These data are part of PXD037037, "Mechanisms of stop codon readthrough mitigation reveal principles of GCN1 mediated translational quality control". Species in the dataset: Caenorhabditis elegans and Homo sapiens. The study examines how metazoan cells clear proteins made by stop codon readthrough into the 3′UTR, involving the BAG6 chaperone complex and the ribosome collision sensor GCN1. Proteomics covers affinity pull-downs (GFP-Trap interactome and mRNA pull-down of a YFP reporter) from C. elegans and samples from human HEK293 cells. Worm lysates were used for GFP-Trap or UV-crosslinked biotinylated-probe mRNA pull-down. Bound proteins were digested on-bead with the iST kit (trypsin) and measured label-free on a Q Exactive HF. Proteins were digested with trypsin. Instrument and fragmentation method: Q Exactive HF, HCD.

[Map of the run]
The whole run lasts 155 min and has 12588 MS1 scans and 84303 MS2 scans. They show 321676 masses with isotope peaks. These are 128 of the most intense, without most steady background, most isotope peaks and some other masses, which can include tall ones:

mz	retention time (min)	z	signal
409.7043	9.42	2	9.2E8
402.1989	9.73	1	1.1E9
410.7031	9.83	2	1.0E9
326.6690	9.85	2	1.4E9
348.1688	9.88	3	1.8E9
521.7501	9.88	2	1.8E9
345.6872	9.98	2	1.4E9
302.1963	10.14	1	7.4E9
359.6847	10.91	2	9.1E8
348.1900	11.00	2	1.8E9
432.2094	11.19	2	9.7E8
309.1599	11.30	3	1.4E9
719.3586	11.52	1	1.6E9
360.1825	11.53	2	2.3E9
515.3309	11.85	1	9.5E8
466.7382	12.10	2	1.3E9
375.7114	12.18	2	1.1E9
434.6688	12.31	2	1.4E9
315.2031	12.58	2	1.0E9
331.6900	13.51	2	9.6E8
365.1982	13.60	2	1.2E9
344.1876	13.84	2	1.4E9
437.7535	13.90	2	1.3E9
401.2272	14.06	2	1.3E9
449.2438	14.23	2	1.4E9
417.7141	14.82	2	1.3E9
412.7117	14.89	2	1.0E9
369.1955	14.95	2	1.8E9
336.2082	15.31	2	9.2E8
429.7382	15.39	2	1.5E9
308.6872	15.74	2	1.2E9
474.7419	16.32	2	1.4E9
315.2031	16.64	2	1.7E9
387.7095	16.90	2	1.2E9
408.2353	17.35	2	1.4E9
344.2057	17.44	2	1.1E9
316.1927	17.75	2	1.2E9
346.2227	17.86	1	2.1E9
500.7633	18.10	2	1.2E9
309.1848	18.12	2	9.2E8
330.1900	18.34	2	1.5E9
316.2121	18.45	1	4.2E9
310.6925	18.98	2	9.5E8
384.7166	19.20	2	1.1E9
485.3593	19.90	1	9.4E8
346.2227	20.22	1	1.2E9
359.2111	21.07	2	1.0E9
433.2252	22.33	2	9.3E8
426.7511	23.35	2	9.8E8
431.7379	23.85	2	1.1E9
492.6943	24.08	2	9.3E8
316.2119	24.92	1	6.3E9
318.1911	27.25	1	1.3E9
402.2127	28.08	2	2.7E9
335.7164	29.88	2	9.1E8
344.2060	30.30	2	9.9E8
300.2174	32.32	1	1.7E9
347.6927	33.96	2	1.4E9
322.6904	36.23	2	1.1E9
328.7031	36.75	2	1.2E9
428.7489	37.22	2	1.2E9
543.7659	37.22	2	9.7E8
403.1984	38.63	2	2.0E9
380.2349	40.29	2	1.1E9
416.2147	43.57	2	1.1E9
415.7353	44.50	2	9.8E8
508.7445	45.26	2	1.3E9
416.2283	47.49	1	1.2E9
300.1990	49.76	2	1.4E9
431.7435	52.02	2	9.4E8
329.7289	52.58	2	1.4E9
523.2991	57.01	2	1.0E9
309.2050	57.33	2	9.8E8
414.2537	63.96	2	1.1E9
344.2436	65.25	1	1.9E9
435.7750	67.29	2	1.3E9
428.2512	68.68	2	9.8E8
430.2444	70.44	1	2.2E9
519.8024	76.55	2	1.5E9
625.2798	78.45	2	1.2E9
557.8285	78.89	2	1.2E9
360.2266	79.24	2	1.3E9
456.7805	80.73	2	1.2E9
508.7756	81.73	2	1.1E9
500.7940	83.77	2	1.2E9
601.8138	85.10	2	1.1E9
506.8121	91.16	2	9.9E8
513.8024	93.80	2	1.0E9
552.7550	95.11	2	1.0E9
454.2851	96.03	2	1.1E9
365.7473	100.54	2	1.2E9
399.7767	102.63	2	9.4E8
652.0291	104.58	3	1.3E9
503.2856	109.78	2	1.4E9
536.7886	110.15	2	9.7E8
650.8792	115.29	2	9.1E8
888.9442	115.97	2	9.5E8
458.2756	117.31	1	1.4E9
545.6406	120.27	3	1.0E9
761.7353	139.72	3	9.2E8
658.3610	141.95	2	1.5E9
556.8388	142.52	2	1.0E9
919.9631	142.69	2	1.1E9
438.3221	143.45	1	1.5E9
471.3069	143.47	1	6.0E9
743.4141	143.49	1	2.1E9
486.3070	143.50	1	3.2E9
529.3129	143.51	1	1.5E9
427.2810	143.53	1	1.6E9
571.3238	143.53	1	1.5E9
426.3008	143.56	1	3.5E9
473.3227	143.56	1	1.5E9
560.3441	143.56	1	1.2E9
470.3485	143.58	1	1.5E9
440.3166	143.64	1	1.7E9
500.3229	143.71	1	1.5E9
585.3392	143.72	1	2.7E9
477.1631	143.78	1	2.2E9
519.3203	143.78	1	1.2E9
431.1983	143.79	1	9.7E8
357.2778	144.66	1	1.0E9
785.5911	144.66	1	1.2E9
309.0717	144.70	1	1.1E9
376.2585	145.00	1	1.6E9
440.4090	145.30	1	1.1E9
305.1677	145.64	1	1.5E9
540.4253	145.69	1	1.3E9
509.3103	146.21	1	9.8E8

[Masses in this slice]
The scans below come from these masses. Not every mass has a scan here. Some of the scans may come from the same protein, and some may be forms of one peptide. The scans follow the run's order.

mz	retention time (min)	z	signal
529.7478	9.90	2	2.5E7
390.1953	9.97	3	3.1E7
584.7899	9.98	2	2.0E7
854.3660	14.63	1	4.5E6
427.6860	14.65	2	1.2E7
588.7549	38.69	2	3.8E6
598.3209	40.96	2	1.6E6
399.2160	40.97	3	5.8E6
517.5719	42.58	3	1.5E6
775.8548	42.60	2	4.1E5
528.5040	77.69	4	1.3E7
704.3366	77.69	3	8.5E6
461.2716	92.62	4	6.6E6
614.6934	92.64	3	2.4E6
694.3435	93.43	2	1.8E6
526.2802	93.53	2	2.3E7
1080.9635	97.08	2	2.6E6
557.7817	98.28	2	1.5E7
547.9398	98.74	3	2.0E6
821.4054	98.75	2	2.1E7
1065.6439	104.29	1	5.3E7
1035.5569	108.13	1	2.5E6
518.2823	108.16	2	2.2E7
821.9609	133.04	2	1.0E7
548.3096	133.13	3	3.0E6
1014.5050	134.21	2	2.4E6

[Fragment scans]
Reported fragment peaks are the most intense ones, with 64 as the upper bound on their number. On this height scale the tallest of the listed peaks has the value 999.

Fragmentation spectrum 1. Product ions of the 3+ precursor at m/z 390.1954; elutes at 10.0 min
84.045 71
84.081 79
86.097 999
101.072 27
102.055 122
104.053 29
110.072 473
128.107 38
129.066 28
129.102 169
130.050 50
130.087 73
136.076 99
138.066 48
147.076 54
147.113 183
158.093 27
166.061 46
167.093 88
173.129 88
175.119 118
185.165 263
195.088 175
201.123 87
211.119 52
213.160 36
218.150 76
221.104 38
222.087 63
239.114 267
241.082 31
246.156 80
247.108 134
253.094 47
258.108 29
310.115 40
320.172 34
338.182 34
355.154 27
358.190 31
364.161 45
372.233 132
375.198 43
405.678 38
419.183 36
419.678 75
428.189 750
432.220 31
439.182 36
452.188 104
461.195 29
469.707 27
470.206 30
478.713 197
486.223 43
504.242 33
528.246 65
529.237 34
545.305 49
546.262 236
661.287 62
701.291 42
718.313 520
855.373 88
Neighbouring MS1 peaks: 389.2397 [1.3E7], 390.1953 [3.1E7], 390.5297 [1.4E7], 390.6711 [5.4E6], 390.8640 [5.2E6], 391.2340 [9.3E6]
Fragment assignments:
ion	m/z
y1+	147.076
y3+	432.220
y4+	546.262
y5+	661.287
y6+	718.313
y7+	855.373
y7++	428.189
y8++	478.713
y9++	528.246
b2+	213.160
y1-H2O+	129.066
y1-NH3+	130.050
y2-H2O+	258.108
y4-NH3+	529.237
y6-NH3+	701.291
y7-H2O++	419.183
y7-NH3++	419.678
y8-H2O++	469.707
a2+	185.165
int(HG-CO)	167.093
int(VT-CO)	173.129
int(HG)	195.088
int(VT)	201.123
int(TH-CO)	211.119
int(TH-H2O)	221.104
int(TH)	239.114
int(HGD)	310.115
int(VTH-H2O)	320.172
int(VTH)	338.182
immonium E-H2O	84.045
immonium L/I	86.097
immonium Q	101.072
immonium E	102.055
immonium H	110.072
y8-H2O++ isotope	470.206
Best hit: LVTHGDNREQ
Estimated confidence: 0.99
Source protein: Propionyl-CoA carboxylase alpha chain, mitochondrial (pcca-1, Q19842)

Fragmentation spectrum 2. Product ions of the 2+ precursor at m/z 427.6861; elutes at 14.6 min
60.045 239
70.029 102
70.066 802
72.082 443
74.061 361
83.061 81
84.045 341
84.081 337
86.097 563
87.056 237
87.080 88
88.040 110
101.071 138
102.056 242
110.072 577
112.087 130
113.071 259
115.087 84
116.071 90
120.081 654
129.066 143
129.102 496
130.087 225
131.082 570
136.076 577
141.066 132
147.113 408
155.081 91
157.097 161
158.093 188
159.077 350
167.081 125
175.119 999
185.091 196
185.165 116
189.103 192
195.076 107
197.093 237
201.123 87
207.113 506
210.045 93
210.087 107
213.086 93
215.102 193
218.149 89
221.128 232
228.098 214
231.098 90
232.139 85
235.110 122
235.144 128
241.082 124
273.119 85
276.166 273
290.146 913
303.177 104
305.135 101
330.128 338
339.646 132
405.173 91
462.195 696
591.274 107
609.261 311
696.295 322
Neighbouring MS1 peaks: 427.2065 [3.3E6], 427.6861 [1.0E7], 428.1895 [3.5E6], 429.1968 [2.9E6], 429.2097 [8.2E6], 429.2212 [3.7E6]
Fragment assignments:
ion	m/z
y1+	175.119
y2+	290.146
y3+	405.173
y4+	462.195
y5+	609.261
y5++	305.135
y6+	696.295
b2+	159.077
y1-NH3+	158.093
y2-NH3+	273.119
y6-H2O++	339.646
b2-H2O+	141.066
b3-H2O+	228.098
a2+	131.082
immonium S	60.045
immonium D	88.040
immonium R-NH3	112.087
immonium F	120.081
Best hit: ASSFGDDR
Estimated confidence: 0.99
Source protein: Propionyl-CoA carboxylase alpha chain, mitochondrial (pcca-1, Q19842) (or a close relative)

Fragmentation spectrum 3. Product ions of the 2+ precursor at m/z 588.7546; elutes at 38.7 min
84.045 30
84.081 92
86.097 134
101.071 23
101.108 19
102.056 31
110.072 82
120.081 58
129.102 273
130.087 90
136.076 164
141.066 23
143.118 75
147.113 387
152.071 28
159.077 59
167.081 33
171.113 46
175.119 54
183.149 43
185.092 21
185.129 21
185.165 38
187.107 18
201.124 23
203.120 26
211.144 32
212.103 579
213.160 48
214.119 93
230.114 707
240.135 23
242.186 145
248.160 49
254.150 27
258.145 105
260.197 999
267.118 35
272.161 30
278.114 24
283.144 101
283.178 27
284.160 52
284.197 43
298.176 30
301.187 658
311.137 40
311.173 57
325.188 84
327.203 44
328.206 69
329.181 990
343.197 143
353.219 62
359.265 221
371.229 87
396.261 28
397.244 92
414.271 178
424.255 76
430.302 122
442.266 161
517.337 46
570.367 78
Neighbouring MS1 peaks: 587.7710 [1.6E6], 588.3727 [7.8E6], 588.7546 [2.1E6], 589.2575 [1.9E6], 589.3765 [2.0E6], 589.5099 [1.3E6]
Fragment assignments:
ion	m/z
y1+	147.113
y2+	248.160
y1-H2O+	129.102
y1-NH3+	130.087
a2+	267.118
immonium K-NH3	84.081
immonium K	101.108
immonium F	120.081
immonium Y	136.076
Best hit: M(+15.99)FNYNAGDTK
Estimated confidence: 0.60
Source protein: MD-2-related lipid-recognition domain-containing protein (CELE_Y51F10.7, Q8TA47), if the peptide is right

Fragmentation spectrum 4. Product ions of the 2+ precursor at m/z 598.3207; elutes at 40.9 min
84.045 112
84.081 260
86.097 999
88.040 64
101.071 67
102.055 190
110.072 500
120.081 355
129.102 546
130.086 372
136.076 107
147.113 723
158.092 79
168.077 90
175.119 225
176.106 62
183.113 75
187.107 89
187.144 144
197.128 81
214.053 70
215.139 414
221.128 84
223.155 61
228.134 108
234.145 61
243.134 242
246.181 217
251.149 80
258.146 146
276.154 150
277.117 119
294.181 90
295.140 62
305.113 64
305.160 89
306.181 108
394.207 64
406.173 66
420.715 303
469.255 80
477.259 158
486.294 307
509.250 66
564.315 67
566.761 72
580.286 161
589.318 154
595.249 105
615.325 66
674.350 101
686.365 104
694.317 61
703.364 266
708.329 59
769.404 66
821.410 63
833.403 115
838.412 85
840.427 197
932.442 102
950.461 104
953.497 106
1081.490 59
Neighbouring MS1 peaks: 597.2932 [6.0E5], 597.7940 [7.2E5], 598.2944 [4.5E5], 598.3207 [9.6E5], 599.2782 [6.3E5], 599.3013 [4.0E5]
Fragment assignments:
ion	m/z
y1+	147.113
y2+	246.181
y6+	703.364
y7+	840.427
y7++	420.715
y8+	953.497
y8++	477.259
b2+	243.134
b5+	564.315
b7+	821.410
b8+	950.461
y1-H2O+	129.102
y1-NH3+	130.086
b8-H2O+	932.442
a1+	102.055
a2+	215.139
parent-H2O++	589.318
int(LH-CO)	223.155
int(LH)	251.149
immonium E-H2O	84.045
immonium K-NH3	84.081
immonium L/I	86.097
immonium Q	101.071
immonium H	110.072
Best hit: ELLHAQEEVK
Estimated confidence: 0.99
Source protein: Probable 26S proteasome regulatory subunit 6B (rpt-3, P46502)

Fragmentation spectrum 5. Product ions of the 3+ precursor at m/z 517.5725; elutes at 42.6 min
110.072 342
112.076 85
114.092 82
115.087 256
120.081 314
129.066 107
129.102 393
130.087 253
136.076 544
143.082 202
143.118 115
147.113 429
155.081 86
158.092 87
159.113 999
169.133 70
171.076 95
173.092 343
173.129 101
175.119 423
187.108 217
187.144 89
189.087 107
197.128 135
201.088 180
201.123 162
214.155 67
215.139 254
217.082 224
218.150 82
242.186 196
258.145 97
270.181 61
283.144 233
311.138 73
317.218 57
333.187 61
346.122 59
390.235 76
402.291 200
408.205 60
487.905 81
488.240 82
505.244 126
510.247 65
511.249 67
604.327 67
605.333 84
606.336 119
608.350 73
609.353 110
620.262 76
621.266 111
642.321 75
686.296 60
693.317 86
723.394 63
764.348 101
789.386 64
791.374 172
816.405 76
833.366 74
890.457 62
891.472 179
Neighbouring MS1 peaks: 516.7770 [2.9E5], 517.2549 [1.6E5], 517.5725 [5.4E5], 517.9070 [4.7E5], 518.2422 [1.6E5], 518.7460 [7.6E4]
Fragment assignments:
ion	m/z
y1+	147.113
y2+	218.150
y4+	390.235
y6+	642.321
y7+	789.386
y9++	510.247
b2+	187.108
y1-H2O+	129.102
y1-NH3+	130.087
y2-NH3+	201.123
y5-NH3+	488.240
a2+	159.113
int(TDE)	346.122
immonium H	110.072
immonium F	120.081
Best hit: SVTDETEFHDTAAK
Estimated confidence: 0.99
Source protein: Cell surface receptor daf-1 (daf-1, P20792)

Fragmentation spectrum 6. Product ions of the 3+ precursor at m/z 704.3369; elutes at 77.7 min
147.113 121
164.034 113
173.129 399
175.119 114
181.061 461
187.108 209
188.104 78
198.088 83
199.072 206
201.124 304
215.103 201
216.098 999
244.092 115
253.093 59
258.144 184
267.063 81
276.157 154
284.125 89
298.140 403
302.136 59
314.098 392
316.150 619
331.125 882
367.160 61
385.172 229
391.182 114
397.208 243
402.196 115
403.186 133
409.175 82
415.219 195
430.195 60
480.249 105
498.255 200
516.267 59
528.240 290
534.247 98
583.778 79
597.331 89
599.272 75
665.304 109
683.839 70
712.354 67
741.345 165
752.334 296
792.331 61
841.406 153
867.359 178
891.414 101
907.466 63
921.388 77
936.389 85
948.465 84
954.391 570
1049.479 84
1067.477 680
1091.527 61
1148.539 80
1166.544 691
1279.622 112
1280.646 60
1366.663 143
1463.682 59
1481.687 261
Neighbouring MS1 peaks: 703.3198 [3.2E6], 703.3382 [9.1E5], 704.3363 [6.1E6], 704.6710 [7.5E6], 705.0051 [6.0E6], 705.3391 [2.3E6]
Fragment assignments:
ion	m/z
y1+	147.113
y2+	276.157
y3+	391.182
y4+	528.240
y5+	665.304
y6+	752.334
y7+	867.359
y8+	954.391
y9+	1067.477
y9++	534.247
y10+	1166.544
y10++	583.778
y11+	1279.622
y12+	1366.663
y12++	683.839
y13+	1481.687
y13++	741.345
y15++	841.406
b2+	216.098
b3+	331.125
b4+	430.195
y2-H2O+	258.144
y8-H2O+	936.389
y10-H2O+	1148.539
y13-H2O+	1463.682
b2-H2O+	198.088
b2-NH3+	199.072
b3-NH3+	314.098
a2+	188.104
a4+	402.196
int(VT-CO)	173.129
int(DV-CO)	187.108
int(VT)	201.124
int(DV)	215.103
int(QD)	244.092
int(HD)	253.093
int(VDS-H2O)	284.125
int(DVT-H2O)	298.140
int(VDS)	302.136
int(DVT)	316.150
int(TVDS)	403.186
int(DVTV)	415.219
Best hit: SQDVTVDSIVLSDSHHDEK
Estimated confidence: 0.99
Source protein: Transmembrane protein 53 (CELE_T10B11.6, Q9TZH8)

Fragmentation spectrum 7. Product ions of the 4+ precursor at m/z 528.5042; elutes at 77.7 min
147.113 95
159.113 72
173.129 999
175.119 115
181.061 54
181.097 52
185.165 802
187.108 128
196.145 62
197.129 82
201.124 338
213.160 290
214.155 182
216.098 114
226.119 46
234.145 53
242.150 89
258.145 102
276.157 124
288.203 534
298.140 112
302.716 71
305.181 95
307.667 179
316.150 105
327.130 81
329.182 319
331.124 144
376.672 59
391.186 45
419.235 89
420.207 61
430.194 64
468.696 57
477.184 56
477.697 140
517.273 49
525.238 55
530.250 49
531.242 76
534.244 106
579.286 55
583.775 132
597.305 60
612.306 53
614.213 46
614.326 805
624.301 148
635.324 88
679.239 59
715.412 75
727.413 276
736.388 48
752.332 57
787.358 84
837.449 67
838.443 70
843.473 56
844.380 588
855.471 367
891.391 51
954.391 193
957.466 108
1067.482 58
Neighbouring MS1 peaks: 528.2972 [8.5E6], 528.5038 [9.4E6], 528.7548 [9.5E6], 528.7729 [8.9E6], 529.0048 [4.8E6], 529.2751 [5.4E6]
The same neutral mass as scan 6, in a different charge state and at about the same time. The peaks in common include scan 6's y1+, y2+, y3+, y6+, y8+, y9+, y9++ and y10++.
Fragment assignments:
ion	m/z
y1+	147.113
y2+	276.157
y3+	391.186
y6+	752.332
y6++	376.672
y8+	954.391
y8++	477.697
y9+	1067.482
y9++	534.244
y10++	583.775
b2+	216.098
b3+	331.124
b4+	430.194
b5+	531.242
y2-H2O+	258.145
y8-H2O++	468.696
y9-H2O++	525.238
b6-H2O+	612.306
Best hit: SQDVTVDSIVLSDSHHDEK
Estimated confidence: 0.99
Source protein: Transmembrane protein 53 (CELE_T10B11.6, Q9TZH8)
Looks chimeric with: TVQLPNDLR/2 at m/z 528.30, with y1+ 175.119, b2+ 201.124, y2+ 288.203, b3+ 329.182, y4+ 517.273, y5+ 614.326, y6+ 727.413, y7+ 855.471

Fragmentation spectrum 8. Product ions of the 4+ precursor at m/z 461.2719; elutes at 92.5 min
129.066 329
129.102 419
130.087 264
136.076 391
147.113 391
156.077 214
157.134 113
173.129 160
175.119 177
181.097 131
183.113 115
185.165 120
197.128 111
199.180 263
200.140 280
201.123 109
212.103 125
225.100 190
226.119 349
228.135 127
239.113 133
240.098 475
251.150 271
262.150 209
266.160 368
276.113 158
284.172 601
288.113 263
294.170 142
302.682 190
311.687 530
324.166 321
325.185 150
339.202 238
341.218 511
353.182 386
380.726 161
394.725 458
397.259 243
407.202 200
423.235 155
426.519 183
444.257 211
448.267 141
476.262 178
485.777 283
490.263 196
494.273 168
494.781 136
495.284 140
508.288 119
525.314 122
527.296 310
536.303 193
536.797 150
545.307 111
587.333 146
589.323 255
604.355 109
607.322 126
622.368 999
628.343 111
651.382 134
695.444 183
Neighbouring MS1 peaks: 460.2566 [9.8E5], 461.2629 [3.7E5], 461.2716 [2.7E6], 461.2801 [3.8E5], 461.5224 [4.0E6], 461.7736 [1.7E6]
Fragment assignments:
ion	m/z
y1+	147.113
y2+	284.172
y3+	397.259
y4+	525.314
y5+	622.368
y5++	311.687
y1-H2O+	129.102
y1-NH3+	130.087
y2-H2O+	266.160
y4-NH3+	508.288
b2-H2O+	239.113
b2-NH3+	240.098
b3-NH3+	353.182
b6-H2O+	651.382
b7-H2O++	394.725
b8-H2O++	444.257
b9-H2O++	494.781
b10-H2O++	545.307
int(VSH)	324.166
int(IPQ)	339.202
int(VSHV)	423.235
int(PQIH)	476.262
b9-H2O++ isotope	495.284
Best hit: QQLIVSHVTTIPQIHK
Estimated confidence: 0.90
Source protein: Late endosomal/lysosomal adaptor and MAPK and MTOR activator 5 (lmtr-3, Q8WQG5)

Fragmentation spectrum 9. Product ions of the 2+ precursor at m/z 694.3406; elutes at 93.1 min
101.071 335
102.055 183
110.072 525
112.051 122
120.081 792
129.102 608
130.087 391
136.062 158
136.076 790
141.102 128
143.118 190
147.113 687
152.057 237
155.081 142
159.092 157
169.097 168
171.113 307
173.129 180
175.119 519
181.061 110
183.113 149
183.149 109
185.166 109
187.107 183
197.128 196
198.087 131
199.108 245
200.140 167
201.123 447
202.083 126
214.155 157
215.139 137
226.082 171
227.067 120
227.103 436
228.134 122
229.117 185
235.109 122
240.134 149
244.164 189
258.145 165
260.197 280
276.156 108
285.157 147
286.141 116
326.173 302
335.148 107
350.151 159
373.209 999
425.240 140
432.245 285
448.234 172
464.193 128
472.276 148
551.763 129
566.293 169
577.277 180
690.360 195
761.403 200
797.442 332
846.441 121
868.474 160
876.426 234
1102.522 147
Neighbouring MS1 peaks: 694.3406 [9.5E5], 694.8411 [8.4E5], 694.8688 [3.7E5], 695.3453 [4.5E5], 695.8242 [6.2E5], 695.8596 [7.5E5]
Fragment assignments:
ion	m/z
y1+	175.119
y2+	335.148
y3+	448.234
y4+	577.277
y5+	690.360
y6+	761.403
y7+	876.426
y9+	1102.522
y9++	551.763
b2+	171.113
b3+	228.134
b4+	285.157
a2+	143.118
a3+	200.140
immonium E	102.055
Best hit: LGGGPEDALEIC(+57.02)R via the M+1 peak
Estimated confidence: 0.90
Source protein: Serine/threonine-protein kinase akt-1 (akt-1, Q17941)

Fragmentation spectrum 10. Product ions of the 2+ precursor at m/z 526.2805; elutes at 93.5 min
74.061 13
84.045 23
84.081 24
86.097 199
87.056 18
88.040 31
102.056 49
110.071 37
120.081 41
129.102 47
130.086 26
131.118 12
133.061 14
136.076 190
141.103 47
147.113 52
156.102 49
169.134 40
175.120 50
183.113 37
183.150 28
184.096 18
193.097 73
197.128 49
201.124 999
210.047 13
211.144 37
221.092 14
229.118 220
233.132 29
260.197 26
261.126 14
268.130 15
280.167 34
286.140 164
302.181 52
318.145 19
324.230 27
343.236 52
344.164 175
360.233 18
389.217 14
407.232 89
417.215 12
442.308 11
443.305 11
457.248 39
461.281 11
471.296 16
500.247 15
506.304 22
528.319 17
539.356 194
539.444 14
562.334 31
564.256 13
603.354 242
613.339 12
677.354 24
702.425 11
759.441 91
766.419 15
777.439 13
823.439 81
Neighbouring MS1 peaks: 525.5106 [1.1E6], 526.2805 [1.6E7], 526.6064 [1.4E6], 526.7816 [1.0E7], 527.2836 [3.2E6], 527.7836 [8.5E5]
Fragment assignments:
ion	m/z
y1+	147.113
y2+	260.197
y3+	407.232
y4+	506.304
y5+	603.354
y5++	302.181
y6+	766.419
y7+	823.439
b2+	229.118
b3+	286.140
y1-H2O+	129.102
y1-NH3+	130.086
y3-CH4SO+	343.236
y5-CH4SO+	539.356
y7-CH4SO+	759.441
b3-H2O+	268.130
a1+	88.040
a2+	201.124
int(PV-CO)	169.134
int(GY-CO)	193.097
int(PV)	197.128
int(GY)	221.092
int(YP)	261.126
int(GYP)	318.145
int(PVM(+15.99))	344.164
int(GYPV)	417.215
int(PVM(+15.99)I)	457.248
immonium K-NH3	84.081
immonium L/I	86.097
immonium Y	136.076
Best hit: DIGYPVM(+15.99)IK
Estimated confidence: 0.99
Source protein: Propionyl-CoA carboxylase alpha chain, mitochondrial (pcca-1, Q19842)

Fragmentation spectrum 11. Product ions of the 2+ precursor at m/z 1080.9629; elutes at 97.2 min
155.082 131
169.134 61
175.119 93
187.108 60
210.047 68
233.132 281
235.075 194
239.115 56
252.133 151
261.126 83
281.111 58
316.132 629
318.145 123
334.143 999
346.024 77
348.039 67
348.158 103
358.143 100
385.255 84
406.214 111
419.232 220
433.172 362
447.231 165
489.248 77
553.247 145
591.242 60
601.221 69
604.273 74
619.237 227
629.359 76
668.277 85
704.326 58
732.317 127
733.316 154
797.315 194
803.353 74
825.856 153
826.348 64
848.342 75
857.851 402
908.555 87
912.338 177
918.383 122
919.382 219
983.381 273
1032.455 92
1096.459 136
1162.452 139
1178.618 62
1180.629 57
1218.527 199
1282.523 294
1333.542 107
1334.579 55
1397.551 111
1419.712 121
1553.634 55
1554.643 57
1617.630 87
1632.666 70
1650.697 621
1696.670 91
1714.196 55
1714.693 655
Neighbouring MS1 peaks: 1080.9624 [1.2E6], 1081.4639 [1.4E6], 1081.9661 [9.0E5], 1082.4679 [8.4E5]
Fragment assignments:
ion	m/z
y3+	406.214
y4+	553.247
y5+	668.277
y6+	797.315
y7+	912.338
y8+	983.381
y9+	1096.459
y11+	1282.523
y12+	1397.551
y14+	1617.630
y15+	1714.693
y15++	857.851
b2+	187.108
b3+	334.143
b4+	447.231
y4-CH4SO+	489.248
y5-CH4SO+	604.273
y6-CH4SO+	733.316
y7-CH4SO+	848.342
y8-CH4SO+	919.382
y11-CH4SO+	1218.527
y14-CH4SO+	1553.634
y15-CH4SO+	1650.697
y15-H2O+	1696.670
y15-CH4SO++	825.856
b3-H2O+	316.132
a4+	419.232
int(PG)	155.082
int(M(+15.99)I-CO)	233.132
int(SM(+15.99))	235.075
int(M(+15.99)I)	261.126
int(PGY)	318.145
int(SM(+15.99)I)	348.158
int(PGYD)	433.172
int(PGYDGE)	619.237
y14-CH4SO+ isotope	1554.643
Best hit: VSM(+15.99)IPGYDGEIADEDM(+15.99)C(+57.02)VK
Estimated confidence: 0.99
Source protein: Propionyl-CoA carboxylase alpha chain, mitochondrial (pcca-1, Q19842)

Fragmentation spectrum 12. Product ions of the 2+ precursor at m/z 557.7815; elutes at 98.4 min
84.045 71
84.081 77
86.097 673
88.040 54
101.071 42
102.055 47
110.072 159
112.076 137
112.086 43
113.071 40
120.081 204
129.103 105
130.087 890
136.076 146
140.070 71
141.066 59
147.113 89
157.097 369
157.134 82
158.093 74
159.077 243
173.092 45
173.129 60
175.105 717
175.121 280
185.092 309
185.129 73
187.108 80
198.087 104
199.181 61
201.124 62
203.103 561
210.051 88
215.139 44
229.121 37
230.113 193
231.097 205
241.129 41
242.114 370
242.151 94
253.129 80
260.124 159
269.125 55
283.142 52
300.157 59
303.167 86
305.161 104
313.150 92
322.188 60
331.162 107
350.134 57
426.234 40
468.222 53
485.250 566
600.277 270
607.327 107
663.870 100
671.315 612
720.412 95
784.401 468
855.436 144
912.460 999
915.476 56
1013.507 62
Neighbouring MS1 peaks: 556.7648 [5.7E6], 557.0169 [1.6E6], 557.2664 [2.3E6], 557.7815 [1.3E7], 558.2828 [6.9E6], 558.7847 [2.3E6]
Fragment assignments:
ion	m/z
y1+	175.121
y2+	322.188
y3+	485.250
y4+	600.277
y5+	671.315
y6+	784.401
y7+	855.436
y8+	912.460
y9+	1013.507
b2+	203.103
b3+	260.124
b4+	331.162
y1-NH3+	158.093
y2-NH3+	305.161
y3-NH3+	468.222
b2-H2O+	185.092
b3-H2O+	242.114
b4-H2O+	313.150
b5-H2O+	426.234
a2+	175.105
a4+	303.167
int(TG-H2O)	141.066
int(AL-CO)	157.134
int(TG)	159.077
int(AL)	185.129
int(TGA)	230.113
int(GAL)	242.151
int(LAD)	300.157
int(ADY)	350.134
immonium L/I	86.097
immonium D	88.040
immonium R-NH3	112.086
immonium F	120.081
immonium Y	136.076
Best hit: TTGALADYFR
Estimated confidence: 0.99
Source protein: Profilin-3 (pfn-3, Q21193)

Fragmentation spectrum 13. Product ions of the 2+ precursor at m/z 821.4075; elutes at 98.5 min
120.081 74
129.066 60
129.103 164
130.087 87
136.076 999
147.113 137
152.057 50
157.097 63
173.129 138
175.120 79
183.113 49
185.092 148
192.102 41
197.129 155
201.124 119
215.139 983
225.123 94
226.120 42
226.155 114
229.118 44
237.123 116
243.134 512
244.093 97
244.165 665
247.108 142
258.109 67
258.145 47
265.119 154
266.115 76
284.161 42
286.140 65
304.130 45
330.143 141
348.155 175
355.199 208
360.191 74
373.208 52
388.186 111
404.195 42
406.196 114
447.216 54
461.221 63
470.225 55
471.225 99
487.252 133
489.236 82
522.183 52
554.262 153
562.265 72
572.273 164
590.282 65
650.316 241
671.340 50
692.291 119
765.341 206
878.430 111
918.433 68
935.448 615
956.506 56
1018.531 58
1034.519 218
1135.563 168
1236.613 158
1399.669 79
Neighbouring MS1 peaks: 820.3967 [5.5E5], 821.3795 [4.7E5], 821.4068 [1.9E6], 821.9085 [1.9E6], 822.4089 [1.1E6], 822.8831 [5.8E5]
Fragment assignments:
ion	m/z
y1+	147.113
y2+	244.165
y3+	373.208
y4+	487.252
y5+	650.316
y6+	765.341
y7+	878.430
y8+	935.448
y9+	1034.519
y10+	1135.563
y11+	1236.613
y12+	1399.669
b2+	243.134
b3+	406.196
y1-H2O+	129.103
y1-NH3+	130.087
y2-H2O+	226.155
y3-H2O+	355.199
y4-NH3+	470.225
b2-H2O+	225.123
b3-H2O+	388.186
b4-H2O+	489.236
b5-H2O+	590.282
a2+	215.139
int(VG)	157.097
int(TV-CO)	173.129
int(TV-H2O)	183.113
int(TV)	201.124
int(ID)	229.118
int(YT-CO)	237.123
int(NE)	244.093
int(YT-H2O)	247.108
int(TVG)	258.145
int(YT)	265.119
int(GID)	286.140
int(DYNE)	522.183
immonium Y	136.076
Best hit: EIYTTVGIDYNEPK
Estimated confidence: 0.99
Source protein: Propionyl-CoA carboxylase alpha chain, mitochondrial (pcca-1, Q19842)

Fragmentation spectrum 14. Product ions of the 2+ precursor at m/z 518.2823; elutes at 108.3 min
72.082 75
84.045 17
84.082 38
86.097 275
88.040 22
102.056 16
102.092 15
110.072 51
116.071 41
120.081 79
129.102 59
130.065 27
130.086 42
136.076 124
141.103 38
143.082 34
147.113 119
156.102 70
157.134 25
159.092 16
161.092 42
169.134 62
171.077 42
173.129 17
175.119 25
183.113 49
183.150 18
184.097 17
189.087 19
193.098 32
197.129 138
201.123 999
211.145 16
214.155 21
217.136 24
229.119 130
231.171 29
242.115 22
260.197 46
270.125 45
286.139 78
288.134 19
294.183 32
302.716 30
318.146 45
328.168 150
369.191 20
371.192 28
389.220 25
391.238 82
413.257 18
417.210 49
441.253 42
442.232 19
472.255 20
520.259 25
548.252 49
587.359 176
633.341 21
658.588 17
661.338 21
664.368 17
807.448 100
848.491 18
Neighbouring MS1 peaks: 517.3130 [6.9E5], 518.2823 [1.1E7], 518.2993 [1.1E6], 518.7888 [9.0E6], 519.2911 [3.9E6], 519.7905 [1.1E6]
Compared with scan 10, the neutral mass is about 16.00 Da lighter. Recurring here: that scan's b2+, b3+, y1+ and y2+. Shifted by that mass, divided by the ion's charge: scan 10's y3+ to 391.238, y5+ to 587.359, y5++ to 294.183, y7+ to 807.448.
Fragment assignments:
ion	m/z
y1+	147.113
y2+	260.197
y3+	391.238
y5+	587.359
y5++	294.183
y7+	807.448
b2+	229.119
b3+	286.139
y1-H2O+	129.102
y1-NH3+	130.086
a1+	88.040
a2+	201.123
int(PV-CO)	169.134
int(PV)	197.129
int(GYP)	318.146
int(PVM)	328.168
int(PVMI)	441.253
immonium V	72.082
immonium K-NH3	84.082
immonium L/I	86.097
immonium Y	136.076
Best hit: DIGYPVMIK
Estimated confidence: 0.98
Source protein: Propionyl-CoA carboxylase alpha chain, mitochondrial (pcca-1, Q19842)

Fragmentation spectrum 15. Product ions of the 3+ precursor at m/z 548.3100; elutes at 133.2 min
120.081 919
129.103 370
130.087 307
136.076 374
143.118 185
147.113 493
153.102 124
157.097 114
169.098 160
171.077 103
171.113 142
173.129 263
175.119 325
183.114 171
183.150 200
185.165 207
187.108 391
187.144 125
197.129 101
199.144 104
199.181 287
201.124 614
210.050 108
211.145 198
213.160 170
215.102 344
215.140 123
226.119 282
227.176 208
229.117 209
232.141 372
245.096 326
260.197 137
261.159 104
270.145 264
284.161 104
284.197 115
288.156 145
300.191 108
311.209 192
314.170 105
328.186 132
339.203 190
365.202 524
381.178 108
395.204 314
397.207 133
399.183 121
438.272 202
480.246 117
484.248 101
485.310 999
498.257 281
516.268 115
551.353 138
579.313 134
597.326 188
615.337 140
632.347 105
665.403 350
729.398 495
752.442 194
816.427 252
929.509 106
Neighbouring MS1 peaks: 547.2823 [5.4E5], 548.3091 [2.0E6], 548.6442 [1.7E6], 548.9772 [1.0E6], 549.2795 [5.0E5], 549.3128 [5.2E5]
Fragment assignments:
ion	m/z
y1+	147.113
y2+	260.197
y5+	485.310
y6+	632.347
y7+	729.398
y7++	365.202
y8+	816.427
y9+	929.509
b2+	215.102
b3+	328.186
b5+	516.268
b6+	615.337
y1-H2O+	129.103
y1-NH3+	130.087
y7-CH4SO+	665.403
b4-H2O+	397.207
b5-H2O+	498.257
b6-H2O+	597.326
a2+	187.108
a3+	300.191
int(PGA)	226.119
int(STV-H2O)	270.145
int(STV)	288.156
int(PGAI)	339.203
Best hit: VDLSTVVLSPM(+15.99)PGAIK
Estimated confidence: 0.99
Source protein: Propionyl-CoA carboxylase alpha chain, mitochondrial (pcca-1, Q19842)

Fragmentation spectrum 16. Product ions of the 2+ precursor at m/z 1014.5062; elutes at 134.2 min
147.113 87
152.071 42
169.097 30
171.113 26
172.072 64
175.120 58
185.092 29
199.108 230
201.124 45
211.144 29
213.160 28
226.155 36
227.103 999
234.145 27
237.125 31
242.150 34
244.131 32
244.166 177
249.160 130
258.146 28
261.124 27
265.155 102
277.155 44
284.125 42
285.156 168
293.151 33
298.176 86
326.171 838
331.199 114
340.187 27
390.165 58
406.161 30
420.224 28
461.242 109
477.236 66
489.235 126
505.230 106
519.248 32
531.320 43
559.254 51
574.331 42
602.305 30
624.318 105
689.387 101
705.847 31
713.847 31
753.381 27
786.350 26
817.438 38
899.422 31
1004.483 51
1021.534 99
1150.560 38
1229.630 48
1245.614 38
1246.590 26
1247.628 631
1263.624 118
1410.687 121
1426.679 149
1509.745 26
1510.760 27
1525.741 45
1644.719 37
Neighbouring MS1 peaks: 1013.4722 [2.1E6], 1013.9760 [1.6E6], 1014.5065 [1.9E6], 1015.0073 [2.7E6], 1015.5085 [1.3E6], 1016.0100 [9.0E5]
Fragment assignments:
ion	m/z
y1+	147.113
y2+	244.166
y3+	331.199
y5+	531.320
y7+	689.387
y8+	817.438
y10+	1021.534
y11+	1150.560
y12+	1247.628
y12++	624.318
y13+	1410.687
y13++	705.847
y14+	1509.745
b2+	277.155
b4+	519.248
y2-H2O+	226.155
y12-H2O+	1229.630
a2+	249.160
int(PEG)	284.125
int(LSP)	298.176
int(YPE)	390.165
int(EVYP)	489.235
int(P(+15.99)EVY)	505.230
int(PEGFQ)	559.254
y14+ isotope	1510.760
Best hit: YLP(+15.99)EVYPEGFQGTSLSPK
Estimated confidence: 0.70
Source protein: Propionyl-CoA carboxylase alpha chain, mitochondrial (pcca-1, Q19842), if the peptide is right

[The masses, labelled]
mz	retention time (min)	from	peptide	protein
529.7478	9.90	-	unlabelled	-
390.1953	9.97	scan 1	LVTHGDNREQ	pcca-1
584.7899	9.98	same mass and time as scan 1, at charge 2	LVTHGDNREQ	pcca-1
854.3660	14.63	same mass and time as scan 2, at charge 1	ASSFGDDR	pcca-1 (or a close relative)
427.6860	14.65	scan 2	ASSFGDDR	pcca-1 (or a close relative)
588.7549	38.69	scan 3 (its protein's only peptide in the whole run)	M(+15.99)FNYNAGDTK (uncertain)	MD-2-related lipid-recognition domain-containing protein (Q8TA47), if the peptide is right (rests on one peptide)
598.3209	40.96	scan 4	ELLHAQEEVK	rpt-3
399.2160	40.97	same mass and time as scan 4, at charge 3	ELLHAQEEVK	rpt-3
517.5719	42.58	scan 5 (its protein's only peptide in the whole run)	SVTDETEFHDTAAK	daf-1 (rests on one peptide)
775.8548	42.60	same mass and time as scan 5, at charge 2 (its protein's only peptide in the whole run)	SVTDETEFHDTAAK	daf-1 (rests on one peptide)
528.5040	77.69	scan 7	SQDVTVDSIVLSDSHHDEK	Transmembrane protein 53 (Q9TZH8)
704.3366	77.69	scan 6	SQDVTVDSIVLSDSHHDEK	Transmembrane protein 53 (Q9TZH8)
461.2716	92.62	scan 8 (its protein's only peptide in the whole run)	QQLIVSHVTTIPQIHK	lmtr-3 (rests on one peptide)
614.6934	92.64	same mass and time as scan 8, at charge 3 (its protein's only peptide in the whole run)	QQLIVSHVTTIPQIHK	lmtr-3 (rests on one peptide)
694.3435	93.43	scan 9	LGGGPEDALEIC(+57.02)R via the M+1 peak	akt-1
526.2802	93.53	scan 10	DIGYPVM(+15.99)IK	pcca-1
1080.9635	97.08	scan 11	VSM(+15.99)IPGYDGEIADEDM(+15.99)C(+57.02)VK	pcca-1
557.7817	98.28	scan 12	TTGALADYFR	pfn-3
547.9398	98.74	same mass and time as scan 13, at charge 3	EIYTTVGIDYNEPK	pcca-1
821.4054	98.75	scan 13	EIYTTVGIDYNEPK	pcca-1
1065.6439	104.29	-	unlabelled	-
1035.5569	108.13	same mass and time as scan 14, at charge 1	DIGYPVMIK	pcca-1
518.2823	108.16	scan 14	DIGYPVMIK	pcca-1
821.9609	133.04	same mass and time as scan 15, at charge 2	VDLSTVVLSPM(+15.99)PGAIK	pcca-1
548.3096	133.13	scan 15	VDLSTVVLSPM(+15.99)PGAIK	pcca-1
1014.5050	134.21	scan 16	YLP(+15.99)EVYPEGFQGTSLSPK (uncertain)	pcca-1, if the peptide is right

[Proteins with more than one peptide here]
- Scans 1, 2, 10, 11, 13, 14 and 15: 6 peptides of Propionyl-CoA carboxylase alpha chain, mitochondrial (pcca-1, Q19842). These scans cover residues 35-48, 175-193, 197-205, 236-243, 438-447 and 652-667 of its 724 residues. 1 of the peptides could also come from a close relative. Scan 16 may belong here too.